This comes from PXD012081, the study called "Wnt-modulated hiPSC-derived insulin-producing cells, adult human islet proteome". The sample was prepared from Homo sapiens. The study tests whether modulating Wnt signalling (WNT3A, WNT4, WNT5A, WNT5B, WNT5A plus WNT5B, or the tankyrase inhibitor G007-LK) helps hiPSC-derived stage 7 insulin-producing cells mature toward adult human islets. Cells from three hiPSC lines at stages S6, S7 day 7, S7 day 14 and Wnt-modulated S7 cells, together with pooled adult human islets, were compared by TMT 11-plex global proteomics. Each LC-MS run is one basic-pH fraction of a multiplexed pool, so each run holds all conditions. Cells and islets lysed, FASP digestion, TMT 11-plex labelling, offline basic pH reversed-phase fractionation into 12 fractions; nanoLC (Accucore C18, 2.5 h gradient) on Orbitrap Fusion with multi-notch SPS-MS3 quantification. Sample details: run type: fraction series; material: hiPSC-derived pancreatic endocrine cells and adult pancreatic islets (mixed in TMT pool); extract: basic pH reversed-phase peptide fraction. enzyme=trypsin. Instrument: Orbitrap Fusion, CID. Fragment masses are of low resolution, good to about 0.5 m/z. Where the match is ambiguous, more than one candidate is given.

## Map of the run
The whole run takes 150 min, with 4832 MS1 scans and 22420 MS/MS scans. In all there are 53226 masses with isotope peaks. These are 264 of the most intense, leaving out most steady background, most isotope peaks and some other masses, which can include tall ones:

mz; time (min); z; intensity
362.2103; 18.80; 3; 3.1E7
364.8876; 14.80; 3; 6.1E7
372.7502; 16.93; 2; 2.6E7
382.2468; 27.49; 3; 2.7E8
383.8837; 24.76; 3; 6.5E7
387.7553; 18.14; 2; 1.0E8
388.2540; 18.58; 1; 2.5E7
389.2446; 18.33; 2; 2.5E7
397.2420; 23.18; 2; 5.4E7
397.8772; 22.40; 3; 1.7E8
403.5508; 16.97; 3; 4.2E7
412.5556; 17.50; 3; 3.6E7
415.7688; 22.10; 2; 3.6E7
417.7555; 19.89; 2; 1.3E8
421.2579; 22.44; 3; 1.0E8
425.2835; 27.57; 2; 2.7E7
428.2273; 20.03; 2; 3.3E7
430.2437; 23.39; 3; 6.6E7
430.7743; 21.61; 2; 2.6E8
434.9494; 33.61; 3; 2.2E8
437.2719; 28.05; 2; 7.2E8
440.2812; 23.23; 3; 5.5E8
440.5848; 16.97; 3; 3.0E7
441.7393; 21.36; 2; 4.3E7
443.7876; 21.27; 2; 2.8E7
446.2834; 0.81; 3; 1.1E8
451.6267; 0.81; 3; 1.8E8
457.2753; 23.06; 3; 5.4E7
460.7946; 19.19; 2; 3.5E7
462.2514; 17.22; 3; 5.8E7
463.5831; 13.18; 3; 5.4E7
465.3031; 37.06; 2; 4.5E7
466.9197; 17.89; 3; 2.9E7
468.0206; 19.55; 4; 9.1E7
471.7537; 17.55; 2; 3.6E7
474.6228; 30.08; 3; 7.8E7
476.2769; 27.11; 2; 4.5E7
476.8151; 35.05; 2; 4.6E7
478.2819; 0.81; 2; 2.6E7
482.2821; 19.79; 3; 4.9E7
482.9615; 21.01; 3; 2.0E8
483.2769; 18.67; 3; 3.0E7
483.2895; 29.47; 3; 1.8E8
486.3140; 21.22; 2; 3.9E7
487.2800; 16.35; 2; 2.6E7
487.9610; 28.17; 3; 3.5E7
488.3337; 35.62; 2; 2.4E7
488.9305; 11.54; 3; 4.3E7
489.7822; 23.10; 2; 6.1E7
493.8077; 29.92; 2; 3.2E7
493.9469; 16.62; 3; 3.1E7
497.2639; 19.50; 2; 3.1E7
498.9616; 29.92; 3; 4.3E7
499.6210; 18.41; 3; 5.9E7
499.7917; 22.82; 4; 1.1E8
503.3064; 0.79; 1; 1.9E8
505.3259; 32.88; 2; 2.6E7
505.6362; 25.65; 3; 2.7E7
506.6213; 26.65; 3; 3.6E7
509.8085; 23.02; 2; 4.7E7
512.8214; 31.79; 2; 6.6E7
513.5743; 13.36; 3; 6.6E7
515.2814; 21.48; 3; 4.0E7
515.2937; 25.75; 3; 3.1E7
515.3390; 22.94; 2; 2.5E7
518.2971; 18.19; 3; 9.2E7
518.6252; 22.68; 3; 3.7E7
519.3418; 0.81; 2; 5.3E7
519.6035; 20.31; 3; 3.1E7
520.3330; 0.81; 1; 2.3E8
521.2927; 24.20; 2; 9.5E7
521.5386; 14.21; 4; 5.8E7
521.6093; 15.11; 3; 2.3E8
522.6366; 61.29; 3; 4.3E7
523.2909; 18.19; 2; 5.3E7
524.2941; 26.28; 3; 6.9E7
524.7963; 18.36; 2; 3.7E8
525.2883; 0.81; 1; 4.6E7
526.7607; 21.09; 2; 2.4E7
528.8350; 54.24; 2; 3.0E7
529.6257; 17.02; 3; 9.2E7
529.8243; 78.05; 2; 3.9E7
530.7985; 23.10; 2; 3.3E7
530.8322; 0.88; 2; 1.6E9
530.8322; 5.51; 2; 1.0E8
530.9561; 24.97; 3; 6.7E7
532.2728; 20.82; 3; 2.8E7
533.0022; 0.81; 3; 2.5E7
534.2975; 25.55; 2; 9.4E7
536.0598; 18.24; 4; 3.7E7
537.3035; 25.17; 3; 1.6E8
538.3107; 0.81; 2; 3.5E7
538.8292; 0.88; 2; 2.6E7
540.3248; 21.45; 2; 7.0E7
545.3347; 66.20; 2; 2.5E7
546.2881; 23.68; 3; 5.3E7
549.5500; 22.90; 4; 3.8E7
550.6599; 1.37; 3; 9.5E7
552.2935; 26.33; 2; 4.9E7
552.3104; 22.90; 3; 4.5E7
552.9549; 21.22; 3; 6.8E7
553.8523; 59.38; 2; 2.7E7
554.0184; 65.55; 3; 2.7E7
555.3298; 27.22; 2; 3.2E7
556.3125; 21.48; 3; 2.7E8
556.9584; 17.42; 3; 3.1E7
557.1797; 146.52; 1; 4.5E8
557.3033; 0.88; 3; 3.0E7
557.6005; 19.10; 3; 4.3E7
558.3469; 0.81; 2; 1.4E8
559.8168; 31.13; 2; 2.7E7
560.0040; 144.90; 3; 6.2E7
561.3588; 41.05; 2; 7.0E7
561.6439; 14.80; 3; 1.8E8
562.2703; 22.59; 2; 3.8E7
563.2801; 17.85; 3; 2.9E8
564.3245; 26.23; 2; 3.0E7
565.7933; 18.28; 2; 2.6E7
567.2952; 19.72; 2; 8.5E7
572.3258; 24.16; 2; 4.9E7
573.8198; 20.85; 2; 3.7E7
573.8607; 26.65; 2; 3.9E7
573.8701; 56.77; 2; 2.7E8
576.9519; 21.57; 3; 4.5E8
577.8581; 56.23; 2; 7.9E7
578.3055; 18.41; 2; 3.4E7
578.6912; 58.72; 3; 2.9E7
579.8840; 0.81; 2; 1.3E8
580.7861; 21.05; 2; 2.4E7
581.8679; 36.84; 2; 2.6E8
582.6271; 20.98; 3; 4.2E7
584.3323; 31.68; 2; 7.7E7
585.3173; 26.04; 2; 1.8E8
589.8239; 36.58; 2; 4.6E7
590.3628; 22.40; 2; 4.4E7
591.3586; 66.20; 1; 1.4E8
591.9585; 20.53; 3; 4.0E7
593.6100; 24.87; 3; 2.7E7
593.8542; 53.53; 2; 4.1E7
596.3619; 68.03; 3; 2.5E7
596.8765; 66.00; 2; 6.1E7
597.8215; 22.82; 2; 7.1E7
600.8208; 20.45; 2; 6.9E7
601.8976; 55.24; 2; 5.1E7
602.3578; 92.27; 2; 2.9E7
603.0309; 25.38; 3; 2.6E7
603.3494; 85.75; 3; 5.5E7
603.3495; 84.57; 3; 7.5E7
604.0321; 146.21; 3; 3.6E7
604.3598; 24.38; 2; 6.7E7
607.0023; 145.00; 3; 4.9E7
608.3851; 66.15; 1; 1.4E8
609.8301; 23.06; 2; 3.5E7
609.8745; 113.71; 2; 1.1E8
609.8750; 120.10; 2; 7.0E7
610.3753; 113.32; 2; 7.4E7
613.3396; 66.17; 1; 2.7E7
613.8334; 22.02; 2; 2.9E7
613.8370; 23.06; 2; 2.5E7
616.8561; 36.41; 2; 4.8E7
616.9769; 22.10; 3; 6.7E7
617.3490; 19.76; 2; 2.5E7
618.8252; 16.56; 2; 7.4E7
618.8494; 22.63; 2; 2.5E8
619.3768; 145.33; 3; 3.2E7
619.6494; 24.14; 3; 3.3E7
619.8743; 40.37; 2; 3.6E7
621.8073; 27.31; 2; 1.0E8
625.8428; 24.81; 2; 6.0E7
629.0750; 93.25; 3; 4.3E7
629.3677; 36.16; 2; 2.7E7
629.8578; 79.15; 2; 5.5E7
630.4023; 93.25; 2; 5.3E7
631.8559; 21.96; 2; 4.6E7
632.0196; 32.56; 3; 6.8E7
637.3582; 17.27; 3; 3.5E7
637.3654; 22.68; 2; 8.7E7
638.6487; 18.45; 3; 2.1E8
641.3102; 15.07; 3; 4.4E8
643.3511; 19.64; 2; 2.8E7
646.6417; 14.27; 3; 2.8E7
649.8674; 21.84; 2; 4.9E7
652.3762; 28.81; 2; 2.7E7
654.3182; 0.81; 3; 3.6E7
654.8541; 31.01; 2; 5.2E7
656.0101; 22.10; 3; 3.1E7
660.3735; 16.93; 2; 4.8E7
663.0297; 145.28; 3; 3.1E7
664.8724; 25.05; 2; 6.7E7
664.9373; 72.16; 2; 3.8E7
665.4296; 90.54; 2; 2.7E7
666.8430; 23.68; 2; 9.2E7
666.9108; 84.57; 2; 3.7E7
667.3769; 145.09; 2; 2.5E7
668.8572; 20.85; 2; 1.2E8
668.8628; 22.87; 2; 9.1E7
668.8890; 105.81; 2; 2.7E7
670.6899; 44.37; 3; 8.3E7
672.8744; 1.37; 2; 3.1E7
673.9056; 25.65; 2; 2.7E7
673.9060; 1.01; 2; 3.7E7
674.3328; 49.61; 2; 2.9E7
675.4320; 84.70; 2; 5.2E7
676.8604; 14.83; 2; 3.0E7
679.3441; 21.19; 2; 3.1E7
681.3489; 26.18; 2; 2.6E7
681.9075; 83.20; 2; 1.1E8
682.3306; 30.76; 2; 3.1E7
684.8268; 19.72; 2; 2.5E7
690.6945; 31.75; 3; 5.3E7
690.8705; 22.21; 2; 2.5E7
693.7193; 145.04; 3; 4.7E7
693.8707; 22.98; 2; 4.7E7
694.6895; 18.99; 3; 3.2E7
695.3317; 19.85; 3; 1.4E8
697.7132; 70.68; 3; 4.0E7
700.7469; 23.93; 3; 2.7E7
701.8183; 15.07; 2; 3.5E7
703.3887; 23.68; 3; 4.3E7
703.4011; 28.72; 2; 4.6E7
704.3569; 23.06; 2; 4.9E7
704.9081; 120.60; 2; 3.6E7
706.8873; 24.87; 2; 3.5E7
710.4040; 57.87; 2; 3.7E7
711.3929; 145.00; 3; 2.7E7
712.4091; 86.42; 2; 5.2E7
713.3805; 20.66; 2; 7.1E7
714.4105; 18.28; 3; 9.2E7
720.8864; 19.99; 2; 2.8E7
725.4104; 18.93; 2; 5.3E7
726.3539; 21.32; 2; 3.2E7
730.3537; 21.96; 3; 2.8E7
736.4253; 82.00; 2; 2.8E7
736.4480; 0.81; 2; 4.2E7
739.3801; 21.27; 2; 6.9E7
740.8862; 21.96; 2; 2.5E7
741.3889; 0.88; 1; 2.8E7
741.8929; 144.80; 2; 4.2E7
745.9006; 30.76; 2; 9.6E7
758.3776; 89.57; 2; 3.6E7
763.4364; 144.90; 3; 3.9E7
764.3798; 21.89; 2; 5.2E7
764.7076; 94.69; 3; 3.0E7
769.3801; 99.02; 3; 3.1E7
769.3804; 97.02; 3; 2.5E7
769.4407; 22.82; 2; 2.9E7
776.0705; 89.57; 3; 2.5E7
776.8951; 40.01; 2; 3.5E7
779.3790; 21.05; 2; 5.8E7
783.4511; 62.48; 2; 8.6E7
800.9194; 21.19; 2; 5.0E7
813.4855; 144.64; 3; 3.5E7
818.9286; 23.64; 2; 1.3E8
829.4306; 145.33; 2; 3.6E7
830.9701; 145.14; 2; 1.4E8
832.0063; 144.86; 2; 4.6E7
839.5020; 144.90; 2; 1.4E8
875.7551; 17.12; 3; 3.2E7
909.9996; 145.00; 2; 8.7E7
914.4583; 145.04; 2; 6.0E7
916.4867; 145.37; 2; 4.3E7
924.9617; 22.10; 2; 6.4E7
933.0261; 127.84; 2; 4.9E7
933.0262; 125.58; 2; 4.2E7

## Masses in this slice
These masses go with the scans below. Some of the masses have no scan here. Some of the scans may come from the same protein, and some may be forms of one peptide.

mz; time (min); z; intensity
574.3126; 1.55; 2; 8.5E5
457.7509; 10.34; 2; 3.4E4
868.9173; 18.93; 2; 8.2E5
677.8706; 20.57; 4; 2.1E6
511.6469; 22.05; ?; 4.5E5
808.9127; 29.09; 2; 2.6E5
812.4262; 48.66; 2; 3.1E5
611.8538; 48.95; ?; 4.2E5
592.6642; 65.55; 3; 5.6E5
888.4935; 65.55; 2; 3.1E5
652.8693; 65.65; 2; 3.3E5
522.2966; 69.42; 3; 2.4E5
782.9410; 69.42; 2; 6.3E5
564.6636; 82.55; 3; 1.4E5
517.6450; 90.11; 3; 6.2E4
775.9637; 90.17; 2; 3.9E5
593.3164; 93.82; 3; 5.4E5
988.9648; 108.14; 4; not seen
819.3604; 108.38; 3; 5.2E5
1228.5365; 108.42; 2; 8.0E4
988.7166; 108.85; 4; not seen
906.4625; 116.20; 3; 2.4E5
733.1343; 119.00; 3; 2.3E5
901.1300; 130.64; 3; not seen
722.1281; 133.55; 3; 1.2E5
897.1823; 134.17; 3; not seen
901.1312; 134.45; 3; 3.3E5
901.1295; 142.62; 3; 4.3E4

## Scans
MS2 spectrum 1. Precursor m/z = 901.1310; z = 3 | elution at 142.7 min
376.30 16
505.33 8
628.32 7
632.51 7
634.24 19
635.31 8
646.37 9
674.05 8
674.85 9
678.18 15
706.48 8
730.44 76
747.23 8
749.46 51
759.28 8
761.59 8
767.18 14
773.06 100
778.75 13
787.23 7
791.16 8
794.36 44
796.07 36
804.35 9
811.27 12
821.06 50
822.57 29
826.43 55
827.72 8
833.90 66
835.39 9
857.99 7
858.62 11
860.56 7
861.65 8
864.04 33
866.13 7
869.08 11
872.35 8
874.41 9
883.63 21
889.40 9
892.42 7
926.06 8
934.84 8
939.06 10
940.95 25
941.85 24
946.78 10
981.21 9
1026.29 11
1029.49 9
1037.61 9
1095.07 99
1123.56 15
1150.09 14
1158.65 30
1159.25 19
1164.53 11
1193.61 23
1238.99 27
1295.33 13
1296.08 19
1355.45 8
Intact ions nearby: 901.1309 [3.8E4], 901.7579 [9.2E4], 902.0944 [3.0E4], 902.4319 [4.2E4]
Proposed sequence: (tmt)-QMNMSPPPGNAGPVIM(ox)SIEEK(tmt)
Conf.: confident, 99%
Source protein: Polyadenylate-binding protein 2 (PABPN1, Q86U42) (or a close relative)
Ion assignments:
376.30: y1
505.33: y2
634.24: y3
635.31: y3 iso1
674.85: y10++
678.18: b11++
706.48: b12++
747.23: y4
767.18: y12++
804.35: b14++ or b5-NH3
883.63: y15-H2O++
892.42: y15++
940.95: y16++
1193.61: y8

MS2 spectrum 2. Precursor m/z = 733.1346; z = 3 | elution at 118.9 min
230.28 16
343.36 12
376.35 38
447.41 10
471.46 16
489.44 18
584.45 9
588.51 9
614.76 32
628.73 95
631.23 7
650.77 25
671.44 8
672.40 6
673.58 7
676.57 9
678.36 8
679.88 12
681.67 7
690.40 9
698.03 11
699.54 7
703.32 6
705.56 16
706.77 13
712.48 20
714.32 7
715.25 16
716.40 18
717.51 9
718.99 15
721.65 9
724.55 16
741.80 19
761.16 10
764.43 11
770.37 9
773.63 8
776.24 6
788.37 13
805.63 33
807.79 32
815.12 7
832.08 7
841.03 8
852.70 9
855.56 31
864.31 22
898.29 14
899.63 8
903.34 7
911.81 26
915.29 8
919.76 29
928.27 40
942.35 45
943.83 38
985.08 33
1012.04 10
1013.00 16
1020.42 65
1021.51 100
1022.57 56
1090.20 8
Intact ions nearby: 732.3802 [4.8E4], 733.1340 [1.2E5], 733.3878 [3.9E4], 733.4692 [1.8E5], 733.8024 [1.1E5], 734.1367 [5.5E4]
Proposed sequence: (tmt)-LQLSVQK(tmt)PEQVIK(tmt)
Conf.: confident, 99%
Source protein: Mediator of RNA polymerase II transcription subunit 28 (MED28, Q9H204)
Ion assignments:
343.36: b1
376.35: y1
471.46: b2 or y2-H2O
489.44: y2
584.45: b3
588.51: y3
628.73: b7++
650.77: y7++
671.44: b4
699.54: y4-NH3
716.40: y4
717.51: y4 iso1
741.80: b9++
764.43: y9++
770.37: b5
805.63: b10++
807.79: y10++
864.31: y11++
911.81: b12++
928.27: y12++

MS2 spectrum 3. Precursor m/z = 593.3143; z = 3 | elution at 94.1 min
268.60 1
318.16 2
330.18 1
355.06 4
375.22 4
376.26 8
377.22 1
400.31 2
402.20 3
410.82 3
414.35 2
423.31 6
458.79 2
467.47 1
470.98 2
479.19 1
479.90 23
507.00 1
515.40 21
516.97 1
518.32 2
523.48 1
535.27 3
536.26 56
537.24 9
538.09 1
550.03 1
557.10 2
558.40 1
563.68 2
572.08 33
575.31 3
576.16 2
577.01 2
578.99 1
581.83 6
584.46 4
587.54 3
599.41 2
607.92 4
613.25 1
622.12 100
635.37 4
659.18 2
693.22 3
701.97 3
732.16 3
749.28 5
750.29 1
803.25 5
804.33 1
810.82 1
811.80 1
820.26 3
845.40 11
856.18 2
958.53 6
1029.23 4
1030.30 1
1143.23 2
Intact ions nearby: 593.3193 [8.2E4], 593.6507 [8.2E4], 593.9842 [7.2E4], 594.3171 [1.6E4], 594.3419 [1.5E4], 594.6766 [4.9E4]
Proposed sequence: (tmt)-GEENWLANVC(cam)K(tmt)
Conf.: confident, 99%
Source protein: Pancreatic triacylglycerol lipase (PNLIP, P16233)
Ion assignments:
375.22: y4++
376.26: y1
377.22: y1 iso1
410.82: y5++
423.31: b5++
479.90: b6++
515.40: b7++
536.26: y2
537.24: y2 iso1
572.08: b8++
587.54: parent-H2O+++
622.12: b9++
635.37: y3
659.18: b4
701.97: b10++
749.28: y4
750.29: y4 iso1
820.26: y5
845.40: b5
958.53: b6

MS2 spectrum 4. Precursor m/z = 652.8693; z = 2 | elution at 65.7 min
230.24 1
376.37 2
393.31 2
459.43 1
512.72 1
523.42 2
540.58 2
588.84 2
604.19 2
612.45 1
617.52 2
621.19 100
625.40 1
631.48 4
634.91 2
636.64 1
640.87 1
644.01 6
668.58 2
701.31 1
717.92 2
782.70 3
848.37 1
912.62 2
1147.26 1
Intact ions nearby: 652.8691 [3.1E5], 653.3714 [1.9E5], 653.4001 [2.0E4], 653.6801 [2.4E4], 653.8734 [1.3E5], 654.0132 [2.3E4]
Proposed sequence: (tmt)-QMDPLDK(tmt)
Conf.: leaning, 70%
Source protein: Disks large-associated protein 1 (DLGAP1, O14490), if the peptide is right
Ion assignments:
376.37: y1
644.01: parent-H2O++

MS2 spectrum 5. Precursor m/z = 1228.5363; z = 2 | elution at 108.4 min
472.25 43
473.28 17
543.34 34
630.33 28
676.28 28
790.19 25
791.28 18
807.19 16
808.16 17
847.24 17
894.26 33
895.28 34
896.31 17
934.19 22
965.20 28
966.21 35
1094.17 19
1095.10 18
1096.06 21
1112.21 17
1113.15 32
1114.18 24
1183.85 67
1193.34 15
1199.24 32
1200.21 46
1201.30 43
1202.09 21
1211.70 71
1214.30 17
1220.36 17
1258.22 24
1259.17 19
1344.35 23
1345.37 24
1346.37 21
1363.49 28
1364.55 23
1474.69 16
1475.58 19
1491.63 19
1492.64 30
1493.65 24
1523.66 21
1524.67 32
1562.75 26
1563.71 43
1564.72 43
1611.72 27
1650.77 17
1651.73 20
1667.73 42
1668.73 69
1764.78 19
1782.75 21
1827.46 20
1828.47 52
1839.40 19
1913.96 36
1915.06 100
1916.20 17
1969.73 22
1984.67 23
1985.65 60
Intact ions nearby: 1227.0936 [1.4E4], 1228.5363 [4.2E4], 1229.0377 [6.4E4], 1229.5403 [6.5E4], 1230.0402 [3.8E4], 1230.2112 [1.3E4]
Proposed sequence: (tmt)-NQASC(cam)GSC(cam)YSFASMGMLEAR
Conf.: confident, 99%
Source protein: Dipeptidyl peptidase 1 (CTSC, P53634)
Ion assignments:
472.25: b2
473.28: b2 iso1
543.34: b3
630.33: b4
676.28: y6
790.19: b5
807.19: y7
847.24: b6
894.26: y8
934.19: b7
965.20: y9
1094.17: b8
1199.24: y11
1344.35: b10
1474.69: b11-NH3
1491.63: b11
1562.75: b12
1913.96: y17
1984.67: y18

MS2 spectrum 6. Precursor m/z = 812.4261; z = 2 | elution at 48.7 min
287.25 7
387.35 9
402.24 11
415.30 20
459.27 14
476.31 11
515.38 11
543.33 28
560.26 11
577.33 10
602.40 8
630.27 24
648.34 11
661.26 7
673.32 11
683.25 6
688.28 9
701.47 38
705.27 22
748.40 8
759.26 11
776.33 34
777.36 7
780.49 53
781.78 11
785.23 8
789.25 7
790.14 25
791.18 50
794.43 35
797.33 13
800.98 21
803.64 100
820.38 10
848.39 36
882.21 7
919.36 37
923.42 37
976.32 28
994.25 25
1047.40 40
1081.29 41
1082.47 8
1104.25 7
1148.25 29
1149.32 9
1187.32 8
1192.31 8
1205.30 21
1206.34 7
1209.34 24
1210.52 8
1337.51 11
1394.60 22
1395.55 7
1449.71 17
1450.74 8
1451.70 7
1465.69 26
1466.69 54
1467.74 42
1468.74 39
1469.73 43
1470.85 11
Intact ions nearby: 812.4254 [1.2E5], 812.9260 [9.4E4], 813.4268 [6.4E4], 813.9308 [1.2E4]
Proposed sequence: (tmt)-GQQSAFAGATGPFR
Conf.: confident, 99%
Source protein: E3 ubiquitin-protein ligase RNF34 (RNF34, Q969K3)
Ion assignments:
287.25: b1
387.35: a2
402.24: y3-NH3
415.30: b2
459.27: y4-NH3
476.31: y4
515.38: a3
543.33: b3
560.26: y5-NH3
577.33: y5
630.27: b4
648.34: y6
673.32: a5
683.25: b5-H2O
688.28: y7-NH3
701.47: b5
705.27: y7
759.26: y8-NH3
776.33: y8
777.36: y8 iso1
803.64: parent-H2O++
820.38: a6
848.39: b6
919.36: b7
923.42: y9
976.32: b8
994.25: y10
1047.40: b9
1081.29: y11
1082.47: y11 iso1
1148.25: b10
1149.32: b10 iso1
1187.32: b11-H2O
1192.31: y12-NH3
1205.30: b11
1206.34: b11 iso1
1209.34: y12
1210.52: y12 iso1
1337.51: y13
1449.71: b13
1450.74: b13 iso1

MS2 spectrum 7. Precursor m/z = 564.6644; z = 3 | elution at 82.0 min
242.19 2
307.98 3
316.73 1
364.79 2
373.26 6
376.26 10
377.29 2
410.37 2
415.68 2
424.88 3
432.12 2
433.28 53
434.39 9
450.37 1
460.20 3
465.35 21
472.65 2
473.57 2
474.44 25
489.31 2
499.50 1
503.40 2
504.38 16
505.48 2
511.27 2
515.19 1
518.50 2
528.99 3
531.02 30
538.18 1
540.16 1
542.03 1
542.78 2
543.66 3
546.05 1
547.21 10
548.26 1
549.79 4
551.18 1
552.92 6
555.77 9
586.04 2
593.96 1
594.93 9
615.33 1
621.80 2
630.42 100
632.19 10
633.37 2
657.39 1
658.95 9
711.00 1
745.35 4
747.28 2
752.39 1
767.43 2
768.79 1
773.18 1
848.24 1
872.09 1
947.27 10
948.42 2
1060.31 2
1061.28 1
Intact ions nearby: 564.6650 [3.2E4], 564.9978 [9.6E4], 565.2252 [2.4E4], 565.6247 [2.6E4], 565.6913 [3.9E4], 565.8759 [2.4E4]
Proposed sequence: (tmt)-EQLM(ox)TVLQAGK(tmt)
Conf.: confident, 99%
Source protein: Myb-binding protein 1A (MYBBP1A, Q9BQG0)
Ion assignments:
373.26: y5++
376.26: y1
377.29: y1 iso1
415.68: b5-H2O++
424.88: b5++
433.28: y2
434.39: y2 iso1
465.35: b6-H2O++
473.57: y7++
474.44: b6++
504.38: y3
505.48: y3 iso1
531.02: b7++
547.21: y8++
594.93: b8++
630.42: b9++
632.19: y4
633.37: y4 iso1
658.95: b10++
745.35: y5
947.27: b6
948.42: b6 iso1

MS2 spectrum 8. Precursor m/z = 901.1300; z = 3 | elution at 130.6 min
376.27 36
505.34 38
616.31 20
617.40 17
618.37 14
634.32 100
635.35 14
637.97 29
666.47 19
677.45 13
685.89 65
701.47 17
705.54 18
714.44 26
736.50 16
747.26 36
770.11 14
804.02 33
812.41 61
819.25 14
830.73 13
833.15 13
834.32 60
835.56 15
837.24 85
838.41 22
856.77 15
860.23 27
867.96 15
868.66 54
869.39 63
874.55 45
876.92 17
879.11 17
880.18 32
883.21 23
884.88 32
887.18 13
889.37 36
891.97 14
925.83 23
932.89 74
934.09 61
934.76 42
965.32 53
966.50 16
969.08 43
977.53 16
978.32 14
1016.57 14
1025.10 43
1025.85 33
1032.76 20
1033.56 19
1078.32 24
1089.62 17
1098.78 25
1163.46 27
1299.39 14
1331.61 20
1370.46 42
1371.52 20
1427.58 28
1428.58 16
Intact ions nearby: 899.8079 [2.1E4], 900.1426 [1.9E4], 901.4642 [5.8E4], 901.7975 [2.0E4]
The same precursor as scan 1, but 12 min earlier. A modification may sit on another residue here, which would move the fragments between the two sites. The peaks in common include scan 1's y1, y2, y3 and y4.
Proposed sequence: (tmt)-QMNM(ox)SPPPGNAGPVIMSIEEK(tmt)
Conf.: tentative, 55%
Other candidates: (tmt)-QM(ox)NMSPPPGNAGPVIMSIEEK(tmt) [tentative, 45%]
Source protein: Polyadenylate-binding protein 2 (PABPN1, Q86U42) (or a close relative)
Ion assignments, taking the likeliest candidate:
376.27: y1
505.34: y2
616.31: y3-H2O
634.32: y3
635.35: y3 iso1
637.97: y9++
666.47: y10++
685.89: b11++
714.44: b12++
747.26: y4
812.41: b14++
819.25: b5-H2O
834.32: y5
837.24: b5
838.41: b5 iso1
869.39: b15++
884.88: y15++
932.89: y16++
934.76: b16++
965.32: y6
966.50: y6 iso1
969.08: b17-H2O++
1078.32: y7
1163.46: b20++ or y20-H2O++
1299.39: b10
1331.61: y10
1370.46: b11
1371.52: b11 iso1
1427.58: b12
1428.58: b12 iso1

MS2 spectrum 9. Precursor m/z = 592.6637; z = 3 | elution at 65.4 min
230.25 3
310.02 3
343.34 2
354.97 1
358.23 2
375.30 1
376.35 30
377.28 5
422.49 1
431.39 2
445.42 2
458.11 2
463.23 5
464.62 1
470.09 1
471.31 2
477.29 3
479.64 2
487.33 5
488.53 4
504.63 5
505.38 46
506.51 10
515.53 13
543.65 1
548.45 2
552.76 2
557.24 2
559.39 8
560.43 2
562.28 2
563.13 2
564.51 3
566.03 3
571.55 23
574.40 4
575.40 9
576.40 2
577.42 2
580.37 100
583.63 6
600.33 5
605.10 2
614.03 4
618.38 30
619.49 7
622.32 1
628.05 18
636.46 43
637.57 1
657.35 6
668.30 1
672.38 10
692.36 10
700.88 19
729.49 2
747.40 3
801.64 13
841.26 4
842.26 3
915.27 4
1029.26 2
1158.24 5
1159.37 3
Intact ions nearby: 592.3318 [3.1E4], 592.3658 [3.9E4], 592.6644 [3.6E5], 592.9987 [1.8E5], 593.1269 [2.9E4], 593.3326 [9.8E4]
Proposed sequence: (tmt)-ETVLENNELEK(tmt)
Conf.: confident, 99%
Source protein: E3 ubiquitin-protein ligase listerin (LTN1, O94822)
Ion assignments:
310.02: y3++
358.23: y1-H2O
376.35: y1
377.28: y1 iso1
487.33: y2-H2O
505.38: y2
506.51: y2 iso1
515.53: b7++
559.39: b3
560.43: b3 iso1
618.38: y3
619.49: y3 iso1
636.46: b9++
672.38: b4
747.40: y4
801.64: b5

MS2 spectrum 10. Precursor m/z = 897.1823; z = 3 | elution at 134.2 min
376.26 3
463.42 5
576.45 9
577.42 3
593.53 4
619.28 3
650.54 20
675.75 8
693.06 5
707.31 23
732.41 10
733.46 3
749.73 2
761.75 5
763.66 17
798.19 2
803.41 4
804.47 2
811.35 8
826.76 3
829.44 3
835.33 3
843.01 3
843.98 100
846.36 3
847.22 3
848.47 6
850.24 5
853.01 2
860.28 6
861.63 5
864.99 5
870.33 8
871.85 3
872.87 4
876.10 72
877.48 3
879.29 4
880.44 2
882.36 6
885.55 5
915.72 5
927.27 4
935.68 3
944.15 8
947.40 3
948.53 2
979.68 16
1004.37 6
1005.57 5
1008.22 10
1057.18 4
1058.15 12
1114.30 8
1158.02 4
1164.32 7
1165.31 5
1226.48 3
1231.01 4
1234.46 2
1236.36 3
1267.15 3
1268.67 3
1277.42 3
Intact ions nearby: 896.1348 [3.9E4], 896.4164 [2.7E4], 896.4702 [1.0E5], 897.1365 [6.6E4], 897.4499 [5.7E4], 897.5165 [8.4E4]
Proposed sequence: (tmt)-K(tmt)NENLQNLLC(cam)GSGAGVISK(tmt)
Conf.: confident, 99%
Source protein: Mitochondrial thiamine pyrophosphate carrier (SLC25A19, Q9HC21)
Ion assignments:
376.26: y1
576.45: y3
577.42: y3 iso1
650.54: b7++
707.31: b8++
732.41: y5
733.46: y5 iso1
763.66: b9++
803.41: y6
804.47: y6 iso1
860.28: y7
871.85: b11++
944.15: b13++
947.40: y8
948.53: y8 iso1
979.68: b14++
1004.37: y9
1005.57: y9 iso1
1008.22: b15++

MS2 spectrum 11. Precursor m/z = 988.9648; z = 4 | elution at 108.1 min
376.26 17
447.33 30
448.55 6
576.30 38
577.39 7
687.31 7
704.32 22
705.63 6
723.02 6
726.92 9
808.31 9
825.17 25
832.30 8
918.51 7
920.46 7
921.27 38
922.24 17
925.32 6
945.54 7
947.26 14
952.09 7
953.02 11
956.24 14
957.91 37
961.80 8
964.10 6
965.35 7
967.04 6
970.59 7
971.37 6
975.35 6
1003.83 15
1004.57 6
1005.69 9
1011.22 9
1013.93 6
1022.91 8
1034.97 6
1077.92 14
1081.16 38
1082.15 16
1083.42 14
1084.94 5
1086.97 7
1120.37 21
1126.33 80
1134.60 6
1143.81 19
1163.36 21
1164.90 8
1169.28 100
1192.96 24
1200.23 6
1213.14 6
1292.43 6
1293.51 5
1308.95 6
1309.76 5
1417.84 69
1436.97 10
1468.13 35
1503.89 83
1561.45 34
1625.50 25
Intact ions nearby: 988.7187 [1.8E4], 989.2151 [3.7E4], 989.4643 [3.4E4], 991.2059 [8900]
Proposed sequence: (tmt)-N(deam)GEDYIC(cam)PNC(cam)TILQVQDETHSETADQQEAK(tmt)
Conf.: tentative, 50%
Other candidates: (tmt)-NGEDYIC(cam)PN(deam)C(cam)TILQVQDETHSETADQQEAK(tmt) [doubtful, 35%]
Source protein: Death-inducer obliterator 1 (DIDO1, Q9BTC0)
Ion assignments, taking the likeliest candidate:
376.26: y1
447.33: y2
576.30: y3
577.39: y3 iso1
687.31: y4-NH3
704.32: y4
832.30: y5
947.26: y6
957.91: y23+++
1004.57: b15++
1011.22: y24+++
1013.93: y16-H2O++
1022.91: y16++
1077.92: y17-H2O++
1086.97: y17++
1126.33: b17++
1134.60: y18-H2O++
1143.81: y18++
1200.23: y19++
1417.84: b22++
1468.13: b23++
1503.89: b24++
1561.45: b25++
1625.50: b26++

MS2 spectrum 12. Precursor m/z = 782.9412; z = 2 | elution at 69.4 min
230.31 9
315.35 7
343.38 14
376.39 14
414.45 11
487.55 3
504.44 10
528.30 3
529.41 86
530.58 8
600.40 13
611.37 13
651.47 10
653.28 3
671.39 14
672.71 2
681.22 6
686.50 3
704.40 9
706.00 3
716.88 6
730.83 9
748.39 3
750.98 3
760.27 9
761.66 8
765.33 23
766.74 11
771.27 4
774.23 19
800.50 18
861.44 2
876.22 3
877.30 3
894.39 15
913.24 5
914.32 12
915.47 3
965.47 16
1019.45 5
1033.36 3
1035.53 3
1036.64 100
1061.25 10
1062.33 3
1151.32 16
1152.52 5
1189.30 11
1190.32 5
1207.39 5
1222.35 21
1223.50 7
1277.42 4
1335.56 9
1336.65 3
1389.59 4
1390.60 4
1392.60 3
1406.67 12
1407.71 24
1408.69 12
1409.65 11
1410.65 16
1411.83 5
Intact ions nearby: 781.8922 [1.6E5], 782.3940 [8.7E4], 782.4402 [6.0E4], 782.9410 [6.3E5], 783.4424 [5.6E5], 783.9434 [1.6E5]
Proposed sequence: (tmt)-LADAAENFQK(tmt)
Conf.: confident, 99%
Source protein: Voltage-dependent calcium channel subunit alpha-2/delta-2 (CACNA2D2, Q9NY47)
Ion assignments:
315.35: a1
343.38: b1
376.39: y1
414.45: b2
504.44: y2
529.41: b3
530.58: b3 iso1
600.40: b4
651.47: y3
653.28: b5-H2O
671.39: b5
748.39: y4-NH3
765.33: y4
774.23: parent-H2O++
800.50: b6
894.39: y5
914.32: b7
915.47: b7 iso1
965.47: y6
1019.45: y7-NH3
1036.64: y7

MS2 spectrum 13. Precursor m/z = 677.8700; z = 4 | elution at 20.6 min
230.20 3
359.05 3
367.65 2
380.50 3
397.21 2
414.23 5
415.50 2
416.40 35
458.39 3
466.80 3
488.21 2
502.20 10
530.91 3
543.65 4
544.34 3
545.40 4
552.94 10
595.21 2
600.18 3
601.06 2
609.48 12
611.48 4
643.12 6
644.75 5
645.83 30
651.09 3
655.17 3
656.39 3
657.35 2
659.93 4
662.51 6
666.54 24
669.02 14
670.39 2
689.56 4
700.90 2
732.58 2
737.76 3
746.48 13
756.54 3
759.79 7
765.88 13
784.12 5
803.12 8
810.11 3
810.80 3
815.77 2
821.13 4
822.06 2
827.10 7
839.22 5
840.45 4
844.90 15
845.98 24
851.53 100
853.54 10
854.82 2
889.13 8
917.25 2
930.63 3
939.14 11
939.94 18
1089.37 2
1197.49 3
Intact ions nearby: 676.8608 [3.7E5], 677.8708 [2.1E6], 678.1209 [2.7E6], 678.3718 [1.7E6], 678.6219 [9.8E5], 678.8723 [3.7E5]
Proposed sequence: (tmt)-EK(tmt)DTATLNC(cam)QSSGSK(tmt)PAAR
Conf.: confident, 99%
Source protein: Cell adhesion molecule 3 (CADM3, Q8N126)
Ion assignments:
397.21: y4-NH3
414.23: y4
416.40: b3++
502.20: b5++ or y8++
545.40: y9++
552.94: b6++
609.48: y10++ or b7++
666.54: b8++
689.56: y11++
746.48: y12++ or b9++
765.88: b15+++
803.12: y13++
853.54: y14++
939.94: y16++

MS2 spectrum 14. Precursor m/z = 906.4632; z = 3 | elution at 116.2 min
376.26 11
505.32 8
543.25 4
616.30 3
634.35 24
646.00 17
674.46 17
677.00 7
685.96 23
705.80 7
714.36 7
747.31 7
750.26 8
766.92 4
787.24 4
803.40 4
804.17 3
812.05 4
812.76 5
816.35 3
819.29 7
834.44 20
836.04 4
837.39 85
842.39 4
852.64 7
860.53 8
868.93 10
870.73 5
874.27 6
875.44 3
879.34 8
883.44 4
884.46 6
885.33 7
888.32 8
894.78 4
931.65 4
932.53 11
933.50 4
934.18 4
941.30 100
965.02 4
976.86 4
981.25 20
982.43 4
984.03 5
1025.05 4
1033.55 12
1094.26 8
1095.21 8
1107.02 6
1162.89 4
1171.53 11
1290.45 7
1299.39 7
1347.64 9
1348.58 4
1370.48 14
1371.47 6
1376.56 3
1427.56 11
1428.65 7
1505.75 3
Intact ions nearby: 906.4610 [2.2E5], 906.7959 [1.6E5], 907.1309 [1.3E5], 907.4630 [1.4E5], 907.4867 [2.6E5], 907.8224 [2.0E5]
Compared with scan 1, this peptide measures about 16.00 Da heavier. Shared peaks include that scan's y1, y2, y3, y4, y10++, y12++ and y16++. Moved by the same mass, divided by the ion's charge: that scan's b11++ to 685.96, b12++ to 714.36.
Proposed sequence: (tmt)-QMNM(ox)SPPPGNAGPVIM(ox)SIEEK(tmt)
Conf.: tentative, 60%
Other candidates: (tmt)-QM(ox)NMSPPPGNAGPVIM(ox)SIEEK(tmt) [tentative, 40%]
Source protein: Polyadenylate-binding protein 2 (PABPN1, Q86U42) (or a close relative)
Ion assignments, taking the likeliest candidate:
376.26: y1
505.32: y2
616.30: y3-H2O
634.35: y3
646.00: y9++
674.46: y10++
685.96: b11++
714.36: b12++
747.31: y4
750.26: b4
766.92: y12++
816.35: y5-H2O
819.29: b5-H2O
834.44: y5
837.39: b5
868.93: b15++
941.30: y16++
981.25: y6
982.43: y6 iso1
1033.55: b18-H2O++
1094.26: y7
1171.53: b20++ or y20-H2O++
1299.39: b10
1347.64: y10
1348.58: y10 iso1
1370.48: b11
1371.47: b11 iso1
1427.56: b12
1428.65: b12 iso1

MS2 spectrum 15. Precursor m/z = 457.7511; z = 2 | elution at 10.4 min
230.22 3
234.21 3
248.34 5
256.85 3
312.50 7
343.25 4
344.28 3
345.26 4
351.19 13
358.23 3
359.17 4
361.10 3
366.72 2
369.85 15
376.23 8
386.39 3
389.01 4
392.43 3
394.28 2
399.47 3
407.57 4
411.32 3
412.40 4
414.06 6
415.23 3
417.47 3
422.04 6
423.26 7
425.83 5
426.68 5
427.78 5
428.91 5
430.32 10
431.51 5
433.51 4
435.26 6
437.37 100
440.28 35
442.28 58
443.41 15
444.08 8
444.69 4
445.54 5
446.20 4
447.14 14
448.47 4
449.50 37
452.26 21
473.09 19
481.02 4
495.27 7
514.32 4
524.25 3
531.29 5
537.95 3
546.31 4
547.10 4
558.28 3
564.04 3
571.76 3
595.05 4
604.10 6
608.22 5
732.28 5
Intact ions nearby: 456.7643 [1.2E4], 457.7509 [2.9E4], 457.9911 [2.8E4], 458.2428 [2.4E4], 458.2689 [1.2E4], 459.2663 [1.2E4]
Proposed sequence: unknown

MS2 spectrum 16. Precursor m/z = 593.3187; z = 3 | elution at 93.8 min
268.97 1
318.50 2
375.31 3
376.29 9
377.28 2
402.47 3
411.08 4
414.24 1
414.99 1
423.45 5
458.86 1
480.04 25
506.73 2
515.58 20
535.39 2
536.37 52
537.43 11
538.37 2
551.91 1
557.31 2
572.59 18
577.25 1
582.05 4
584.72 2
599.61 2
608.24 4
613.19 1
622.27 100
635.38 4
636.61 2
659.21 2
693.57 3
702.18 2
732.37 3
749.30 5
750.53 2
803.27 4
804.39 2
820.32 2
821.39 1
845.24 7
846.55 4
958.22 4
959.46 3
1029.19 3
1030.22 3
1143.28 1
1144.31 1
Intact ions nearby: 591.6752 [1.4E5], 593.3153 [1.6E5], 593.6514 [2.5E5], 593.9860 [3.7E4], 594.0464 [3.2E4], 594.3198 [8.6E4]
Same precursor as scan 3 and at about the same time. The peaks in common include scan 3's b7++, b9++, y1, y2, y3, y4, y4++ and y5.
Proposed sequence: (tmt)-GEENWLANVC(cam)K(tmt)
Conf.: fairly confident, 90%
Source protein: Pancreatic triacylglycerol lipase (PNLIP, P16233)
Ion assignments:
375.31: y4++
376.29: y1
377.28: y1 iso1
480.04: b6++
515.58: b7++
536.37: y2
537.43: y2 iso1
572.59: b8++
622.27: b9++
635.38: y3
659.21: b4
732.37: y4-NH3
749.30: y4
803.27: y5-NH3
804.39: y5-NH3 iso1
820.32: y5
821.39: y5 iso1
845.24: b5
958.22: b6

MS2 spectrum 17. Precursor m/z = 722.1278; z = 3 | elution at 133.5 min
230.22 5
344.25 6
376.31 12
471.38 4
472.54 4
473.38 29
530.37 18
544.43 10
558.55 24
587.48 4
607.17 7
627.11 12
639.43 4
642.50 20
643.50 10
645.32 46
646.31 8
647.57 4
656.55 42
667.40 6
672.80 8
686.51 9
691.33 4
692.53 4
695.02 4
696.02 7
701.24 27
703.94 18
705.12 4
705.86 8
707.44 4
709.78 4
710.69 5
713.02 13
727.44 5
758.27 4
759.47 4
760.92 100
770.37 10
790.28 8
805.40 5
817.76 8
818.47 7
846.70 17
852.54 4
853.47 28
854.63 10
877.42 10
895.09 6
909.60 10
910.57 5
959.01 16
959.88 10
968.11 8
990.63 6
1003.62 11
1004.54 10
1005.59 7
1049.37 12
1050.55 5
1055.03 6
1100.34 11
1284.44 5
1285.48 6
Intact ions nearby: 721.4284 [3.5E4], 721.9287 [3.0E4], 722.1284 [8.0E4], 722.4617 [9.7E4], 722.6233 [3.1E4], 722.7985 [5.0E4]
Proposed sequence: (tmt)-NVSN(deam)LK(tmt)PVPLIGPK(tmt)
Conf.: leaning, 75%
Other candidates: (tmt)-N(deam)VSNLK(tmt)PVPLIGPK(tmt) [doubtful, 25%]
Source protein: Saccharopine dehydrogenase-like oxidoreductase (SCCPDH, Q8NBX0)
Ion assignments, taking the likeliest candidate:
344.25: b1
376.31: y1
473.38: y2
530.37: y3 or b3
558.55: b6++
643.50: y4
645.32: b4
646.31: b4 iso1
647.57: b8-H2O++
656.55: b8++
703.94: y9++
760.92: y10++
846.70: b12++
852.54: y12-H2O++
853.47: y6
854.63: y6 iso1
895.09: b13++

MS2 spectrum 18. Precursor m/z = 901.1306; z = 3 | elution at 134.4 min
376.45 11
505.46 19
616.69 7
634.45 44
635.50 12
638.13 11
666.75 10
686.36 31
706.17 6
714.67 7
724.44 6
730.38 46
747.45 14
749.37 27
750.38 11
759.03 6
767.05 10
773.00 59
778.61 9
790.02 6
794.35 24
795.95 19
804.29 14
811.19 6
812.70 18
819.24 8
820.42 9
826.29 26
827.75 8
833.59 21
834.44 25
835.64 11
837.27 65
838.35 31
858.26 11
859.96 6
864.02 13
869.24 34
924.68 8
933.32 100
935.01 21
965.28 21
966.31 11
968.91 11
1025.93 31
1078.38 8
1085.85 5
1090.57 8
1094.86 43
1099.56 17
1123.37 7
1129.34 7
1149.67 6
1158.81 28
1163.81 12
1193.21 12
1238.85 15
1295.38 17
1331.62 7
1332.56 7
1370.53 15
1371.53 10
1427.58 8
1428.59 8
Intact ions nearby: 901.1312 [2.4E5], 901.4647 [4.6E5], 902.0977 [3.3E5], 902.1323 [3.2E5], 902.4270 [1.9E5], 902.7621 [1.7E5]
The same precursor as scan 1, but 8 min earlier. A modification may sit on another residue here, which would move the fragments between the two sites. Shared peaks include scan 1's y1, y3 and y4.
Proposed sequence: (tmt)-QM(ox)NMSPPPGNAGPVIMSIEEK(tmt)
Conf.: leaning, 70%
Other candidates: (tmt)-QMNM(ox)SPPPGNAGPVIMSIEEK(tmt) [doubtful, 25%]
Source protein: Polyadenylate-binding protein 2 (PABPN1, Q86U42) (or a close relative)
Ion assignments, taking the likeliest candidate:
376.45: y1
505.46: y2 or b2
634.45: y3
635.50: y3 iso1
638.13: y9++
666.75: y10++
714.67: b12++
730.38: y4-NH3
747.45: y4
759.03: y12++
778.61: y13-H2O++
812.70: b14++
819.24: b5-H2O
820.42: b5-NH3
834.44: y5
835.64: y5 iso1
837.27: b5
838.35: b5 iso1
859.96: b15-H2O++
869.24: b15++
933.32: y16++
965.28: y6
966.31: y6 iso1
968.91: b17-H2O++
1078.38: y7
1163.81: b20++ or y20-H2O++
1331.62: y10
1332.56: y10 iso1
1370.53: b11
1371.53: b11 iso1
1427.58: b12
1428.59: b12 iso1

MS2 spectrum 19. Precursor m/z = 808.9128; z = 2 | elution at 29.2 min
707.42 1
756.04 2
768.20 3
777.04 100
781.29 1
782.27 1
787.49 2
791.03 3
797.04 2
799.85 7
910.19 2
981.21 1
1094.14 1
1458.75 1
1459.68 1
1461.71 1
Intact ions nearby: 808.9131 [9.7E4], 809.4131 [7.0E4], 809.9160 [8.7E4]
Proposed sequence: (tmt)-YGGC(cam)NEALM(ox)K(tmt)
Conf.: fairly confident, 85%
Source protein: Dipeptidyl peptidase 1 (CTSC, P53634)
Ion assignments:
799.85: parent-H2O++
910.19: b6

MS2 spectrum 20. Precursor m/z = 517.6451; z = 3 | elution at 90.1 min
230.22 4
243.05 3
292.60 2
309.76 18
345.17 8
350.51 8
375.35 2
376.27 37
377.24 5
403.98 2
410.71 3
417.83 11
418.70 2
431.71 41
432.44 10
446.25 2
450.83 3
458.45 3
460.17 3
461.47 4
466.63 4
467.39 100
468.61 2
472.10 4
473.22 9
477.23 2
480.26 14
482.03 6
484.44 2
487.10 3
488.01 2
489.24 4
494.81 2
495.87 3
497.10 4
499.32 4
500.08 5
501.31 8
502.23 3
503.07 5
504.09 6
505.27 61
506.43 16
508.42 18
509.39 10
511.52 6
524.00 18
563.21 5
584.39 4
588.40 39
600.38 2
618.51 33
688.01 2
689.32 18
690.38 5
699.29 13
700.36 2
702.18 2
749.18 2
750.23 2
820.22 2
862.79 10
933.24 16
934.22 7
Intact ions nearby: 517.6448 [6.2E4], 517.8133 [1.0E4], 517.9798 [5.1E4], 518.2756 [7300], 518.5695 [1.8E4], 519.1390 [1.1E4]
Proposed sequence: (ac)-ALK(tmt)DYALEK(tmt)
Conf.: confident, 99%
Source protein: DNA replication licensing factor MCM7 (MCM7, P33993)
Ion assignments:
309.76: y3++
345.17: y4++
376.27: y1
377.24: y1 iso1
417.83: y5-H2O++
431.71: b5++
467.39: b6++
480.26: y8+++
505.27: y2
506.43: y2 iso1
524.00: b7++
584.39: b3
588.40: b8++
600.38: y3-H2O
618.51: y3
689.32: y4
690.38: y4 iso1
699.29: b4
700.36: b4 iso1
933.24: b6
934.22: b6 iso1

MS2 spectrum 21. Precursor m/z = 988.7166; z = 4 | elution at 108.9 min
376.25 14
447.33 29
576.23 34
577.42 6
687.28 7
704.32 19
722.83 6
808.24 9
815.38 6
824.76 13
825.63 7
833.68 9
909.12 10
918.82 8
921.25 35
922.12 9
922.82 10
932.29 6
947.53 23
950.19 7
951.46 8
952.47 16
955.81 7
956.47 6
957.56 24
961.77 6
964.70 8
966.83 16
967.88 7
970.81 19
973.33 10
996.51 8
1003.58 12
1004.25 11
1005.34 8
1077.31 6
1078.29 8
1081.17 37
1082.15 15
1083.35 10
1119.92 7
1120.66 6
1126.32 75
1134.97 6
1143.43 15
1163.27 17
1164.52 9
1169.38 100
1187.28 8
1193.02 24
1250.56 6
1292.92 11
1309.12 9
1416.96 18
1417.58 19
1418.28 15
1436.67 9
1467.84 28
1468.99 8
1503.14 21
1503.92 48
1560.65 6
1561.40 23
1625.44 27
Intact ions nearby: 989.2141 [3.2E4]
Proposed sequence: (tmt)-NGEDYIC(cam)PNC(cam)TILQVQDETHSETADQQEAK(tmt)
Conf.: confident, 99%
Source protein: Death-inducer obliterator 1 (DIDO1, Q9BTC0)
Ion assignments:
376.25: y1
447.33: y2
576.23: y3
577.42: y3 iso1
687.28: y4-NH3
704.32: y4
808.24: b5
815.38: y5-NH3
921.25: b6
922.12: b6 iso1
947.53: y6
973.33: y15++
1004.25: b15++
1081.17: b7
1082.15: b7 iso1
1143.43: y18++
1250.56: y20++
1309.12: b20++
1417.58: b22++
1436.67: y23++
1467.84: b23++
1503.14: b24++
1560.65: b25++

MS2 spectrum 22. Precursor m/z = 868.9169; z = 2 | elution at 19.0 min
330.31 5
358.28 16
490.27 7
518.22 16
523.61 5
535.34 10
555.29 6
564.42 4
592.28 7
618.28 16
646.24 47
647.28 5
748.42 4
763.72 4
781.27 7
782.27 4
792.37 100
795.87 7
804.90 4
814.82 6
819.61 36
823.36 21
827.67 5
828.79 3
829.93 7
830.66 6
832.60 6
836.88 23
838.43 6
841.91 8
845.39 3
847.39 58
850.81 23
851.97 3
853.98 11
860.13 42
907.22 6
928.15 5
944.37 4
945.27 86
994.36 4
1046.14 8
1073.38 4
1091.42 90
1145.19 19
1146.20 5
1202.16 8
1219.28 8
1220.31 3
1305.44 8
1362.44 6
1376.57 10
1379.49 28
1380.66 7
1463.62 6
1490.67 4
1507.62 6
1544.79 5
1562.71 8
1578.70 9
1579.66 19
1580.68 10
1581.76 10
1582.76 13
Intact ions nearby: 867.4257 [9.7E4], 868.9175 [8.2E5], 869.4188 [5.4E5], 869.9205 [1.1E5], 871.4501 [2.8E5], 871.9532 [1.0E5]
Proposed sequence: (tmt)-QC(cam)QPSDTVC(cam)ASVR
Conf.: confident, 99%
Source protein: Lymphocyte antigen 6H (LY6H, O94772)
Ion assignments:
358.28: b1
490.27: a2
518.22: b2
592.28: y5
618.28: a3
646.24: b3
647.28: b3 iso1
792.37: y7
860.13: parent-H2O++
907.22: y8
945.27: b6
994.36: y9
1073.38: y10-H2O
1091.42: y10
1305.44: b9
1362.44: y12-NH3
1376.57: b10
1379.49: y12
1380.66: y12 iso1
1463.62: b11
1562.71: b12

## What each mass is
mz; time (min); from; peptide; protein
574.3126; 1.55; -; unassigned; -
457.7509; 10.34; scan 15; unassigned; -
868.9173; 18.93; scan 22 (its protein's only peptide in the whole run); (tmt)-QC(cam)QPSDTVC(cam)ASVR; LY6H (rests on one peptide)
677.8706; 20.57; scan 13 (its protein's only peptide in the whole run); (tmt)-EK(tmt)DTATLNC(cam)QSSGSK(tmt)PAAR; CADM3 (rests on one peptide)
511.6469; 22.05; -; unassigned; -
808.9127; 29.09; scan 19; (tmt)-YGGC(cam)NEALM(ox)K(tmt); CTSC
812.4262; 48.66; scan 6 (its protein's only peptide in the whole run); (tmt)-GQQSAFAGATGPFR; RNF34 (rests on one peptide)
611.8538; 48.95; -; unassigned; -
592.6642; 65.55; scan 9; (tmt)-ETVLENNELEK(tmt); LTN1
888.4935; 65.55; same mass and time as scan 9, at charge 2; (tmt)-ETVLENNELEK(tmt); LTN1
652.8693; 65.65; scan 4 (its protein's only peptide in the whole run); (tmt)-QMDPLDK(tmt) (uncertain); DLGAP1, if the peptide is right (rests on one peptide)
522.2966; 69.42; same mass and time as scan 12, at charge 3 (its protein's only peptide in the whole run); (tmt)-LADAAENFQK(tmt); CACNA2D2 (rests on one peptide)
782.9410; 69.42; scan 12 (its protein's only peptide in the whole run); (tmt)-LADAAENFQK(tmt); CACNA2D2 (rests on one peptide)
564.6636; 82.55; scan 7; (tmt)-EQLM(ox)TVLQAGK(tmt); MYBBP1A
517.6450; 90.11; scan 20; (ac)-ALK(tmt)DYALEK(tmt); MCM7
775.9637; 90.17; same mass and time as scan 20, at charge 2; (ac)-ALK(tmt)DYALEK(tmt); MCM7
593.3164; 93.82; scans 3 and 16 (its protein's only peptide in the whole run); (tmt)-GEENWLANVC(cam)K(tmt); PNLIP (rests on one peptide)
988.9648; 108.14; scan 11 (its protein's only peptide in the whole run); (tmt)-N(deam)GEDYIC(cam)PNC(cam)TILQVQDETHSETADQQEAK(tmt) (site uncertain); DIDO1 (rests on one peptide)
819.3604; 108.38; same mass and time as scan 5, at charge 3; (tmt)-NQASC(cam)GSC(cam)YSFASMGMLEAR; CTSC
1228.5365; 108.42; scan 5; (tmt)-NQASC(cam)GSC(cam)YSFASMGMLEAR; CTSC
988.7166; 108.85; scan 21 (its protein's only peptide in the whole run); (tmt)-NGEDYIC(cam)PNC(cam)TILQVQDETHSETADQQEAK(tmt); DIDO1 (rests on one peptide)
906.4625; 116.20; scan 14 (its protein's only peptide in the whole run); (tmt)-QMNM(ox)SPPPGNAGPVIM(ox)SIEEK(tmt) (site uncertain); PABPN1 (or a close relative) (rests on one peptide)
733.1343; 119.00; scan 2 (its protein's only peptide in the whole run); (tmt)-LQLSVQK(tmt)PEQVIK(tmt); MED28 (rests on one peptide)
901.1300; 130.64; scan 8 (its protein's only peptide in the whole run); (tmt)-QMNM(ox)SPPPGNAGPVIMSIEEK(tmt) (site uncertain); PABPN1 (or a close relative) (rests on one peptide)
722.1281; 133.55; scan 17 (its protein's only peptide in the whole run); (tmt)-NVSN(deam)LK(tmt)PVPLIGPK(tmt) (site uncertain); SCCPDH (rests on one peptide)
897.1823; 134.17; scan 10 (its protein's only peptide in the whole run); (tmt)-K(tmt)NENLQNLLC(cam)GSGAGVISK(tmt); SLC25A19 (rests on one peptide)
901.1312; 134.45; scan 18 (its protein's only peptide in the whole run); (tmt)-QM(ox)NMSPPPGNAGPVIMSIEEK(tmt) (site uncertain); PABPN1 (or a close relative) (rests on one peptide)
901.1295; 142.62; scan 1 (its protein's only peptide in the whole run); (tmt)-QMNMSPPPGNAGPVIM(ox)SIEEK(tmt); PABPN1 (or a close relative) (rests on one peptide)

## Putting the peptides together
- Scans 5 and 19: 2 peptides of Dipeptidyl peptidase 1 (CTSC, P53634). These scans cover residues 251-270 and 352-361 of its 463 residues.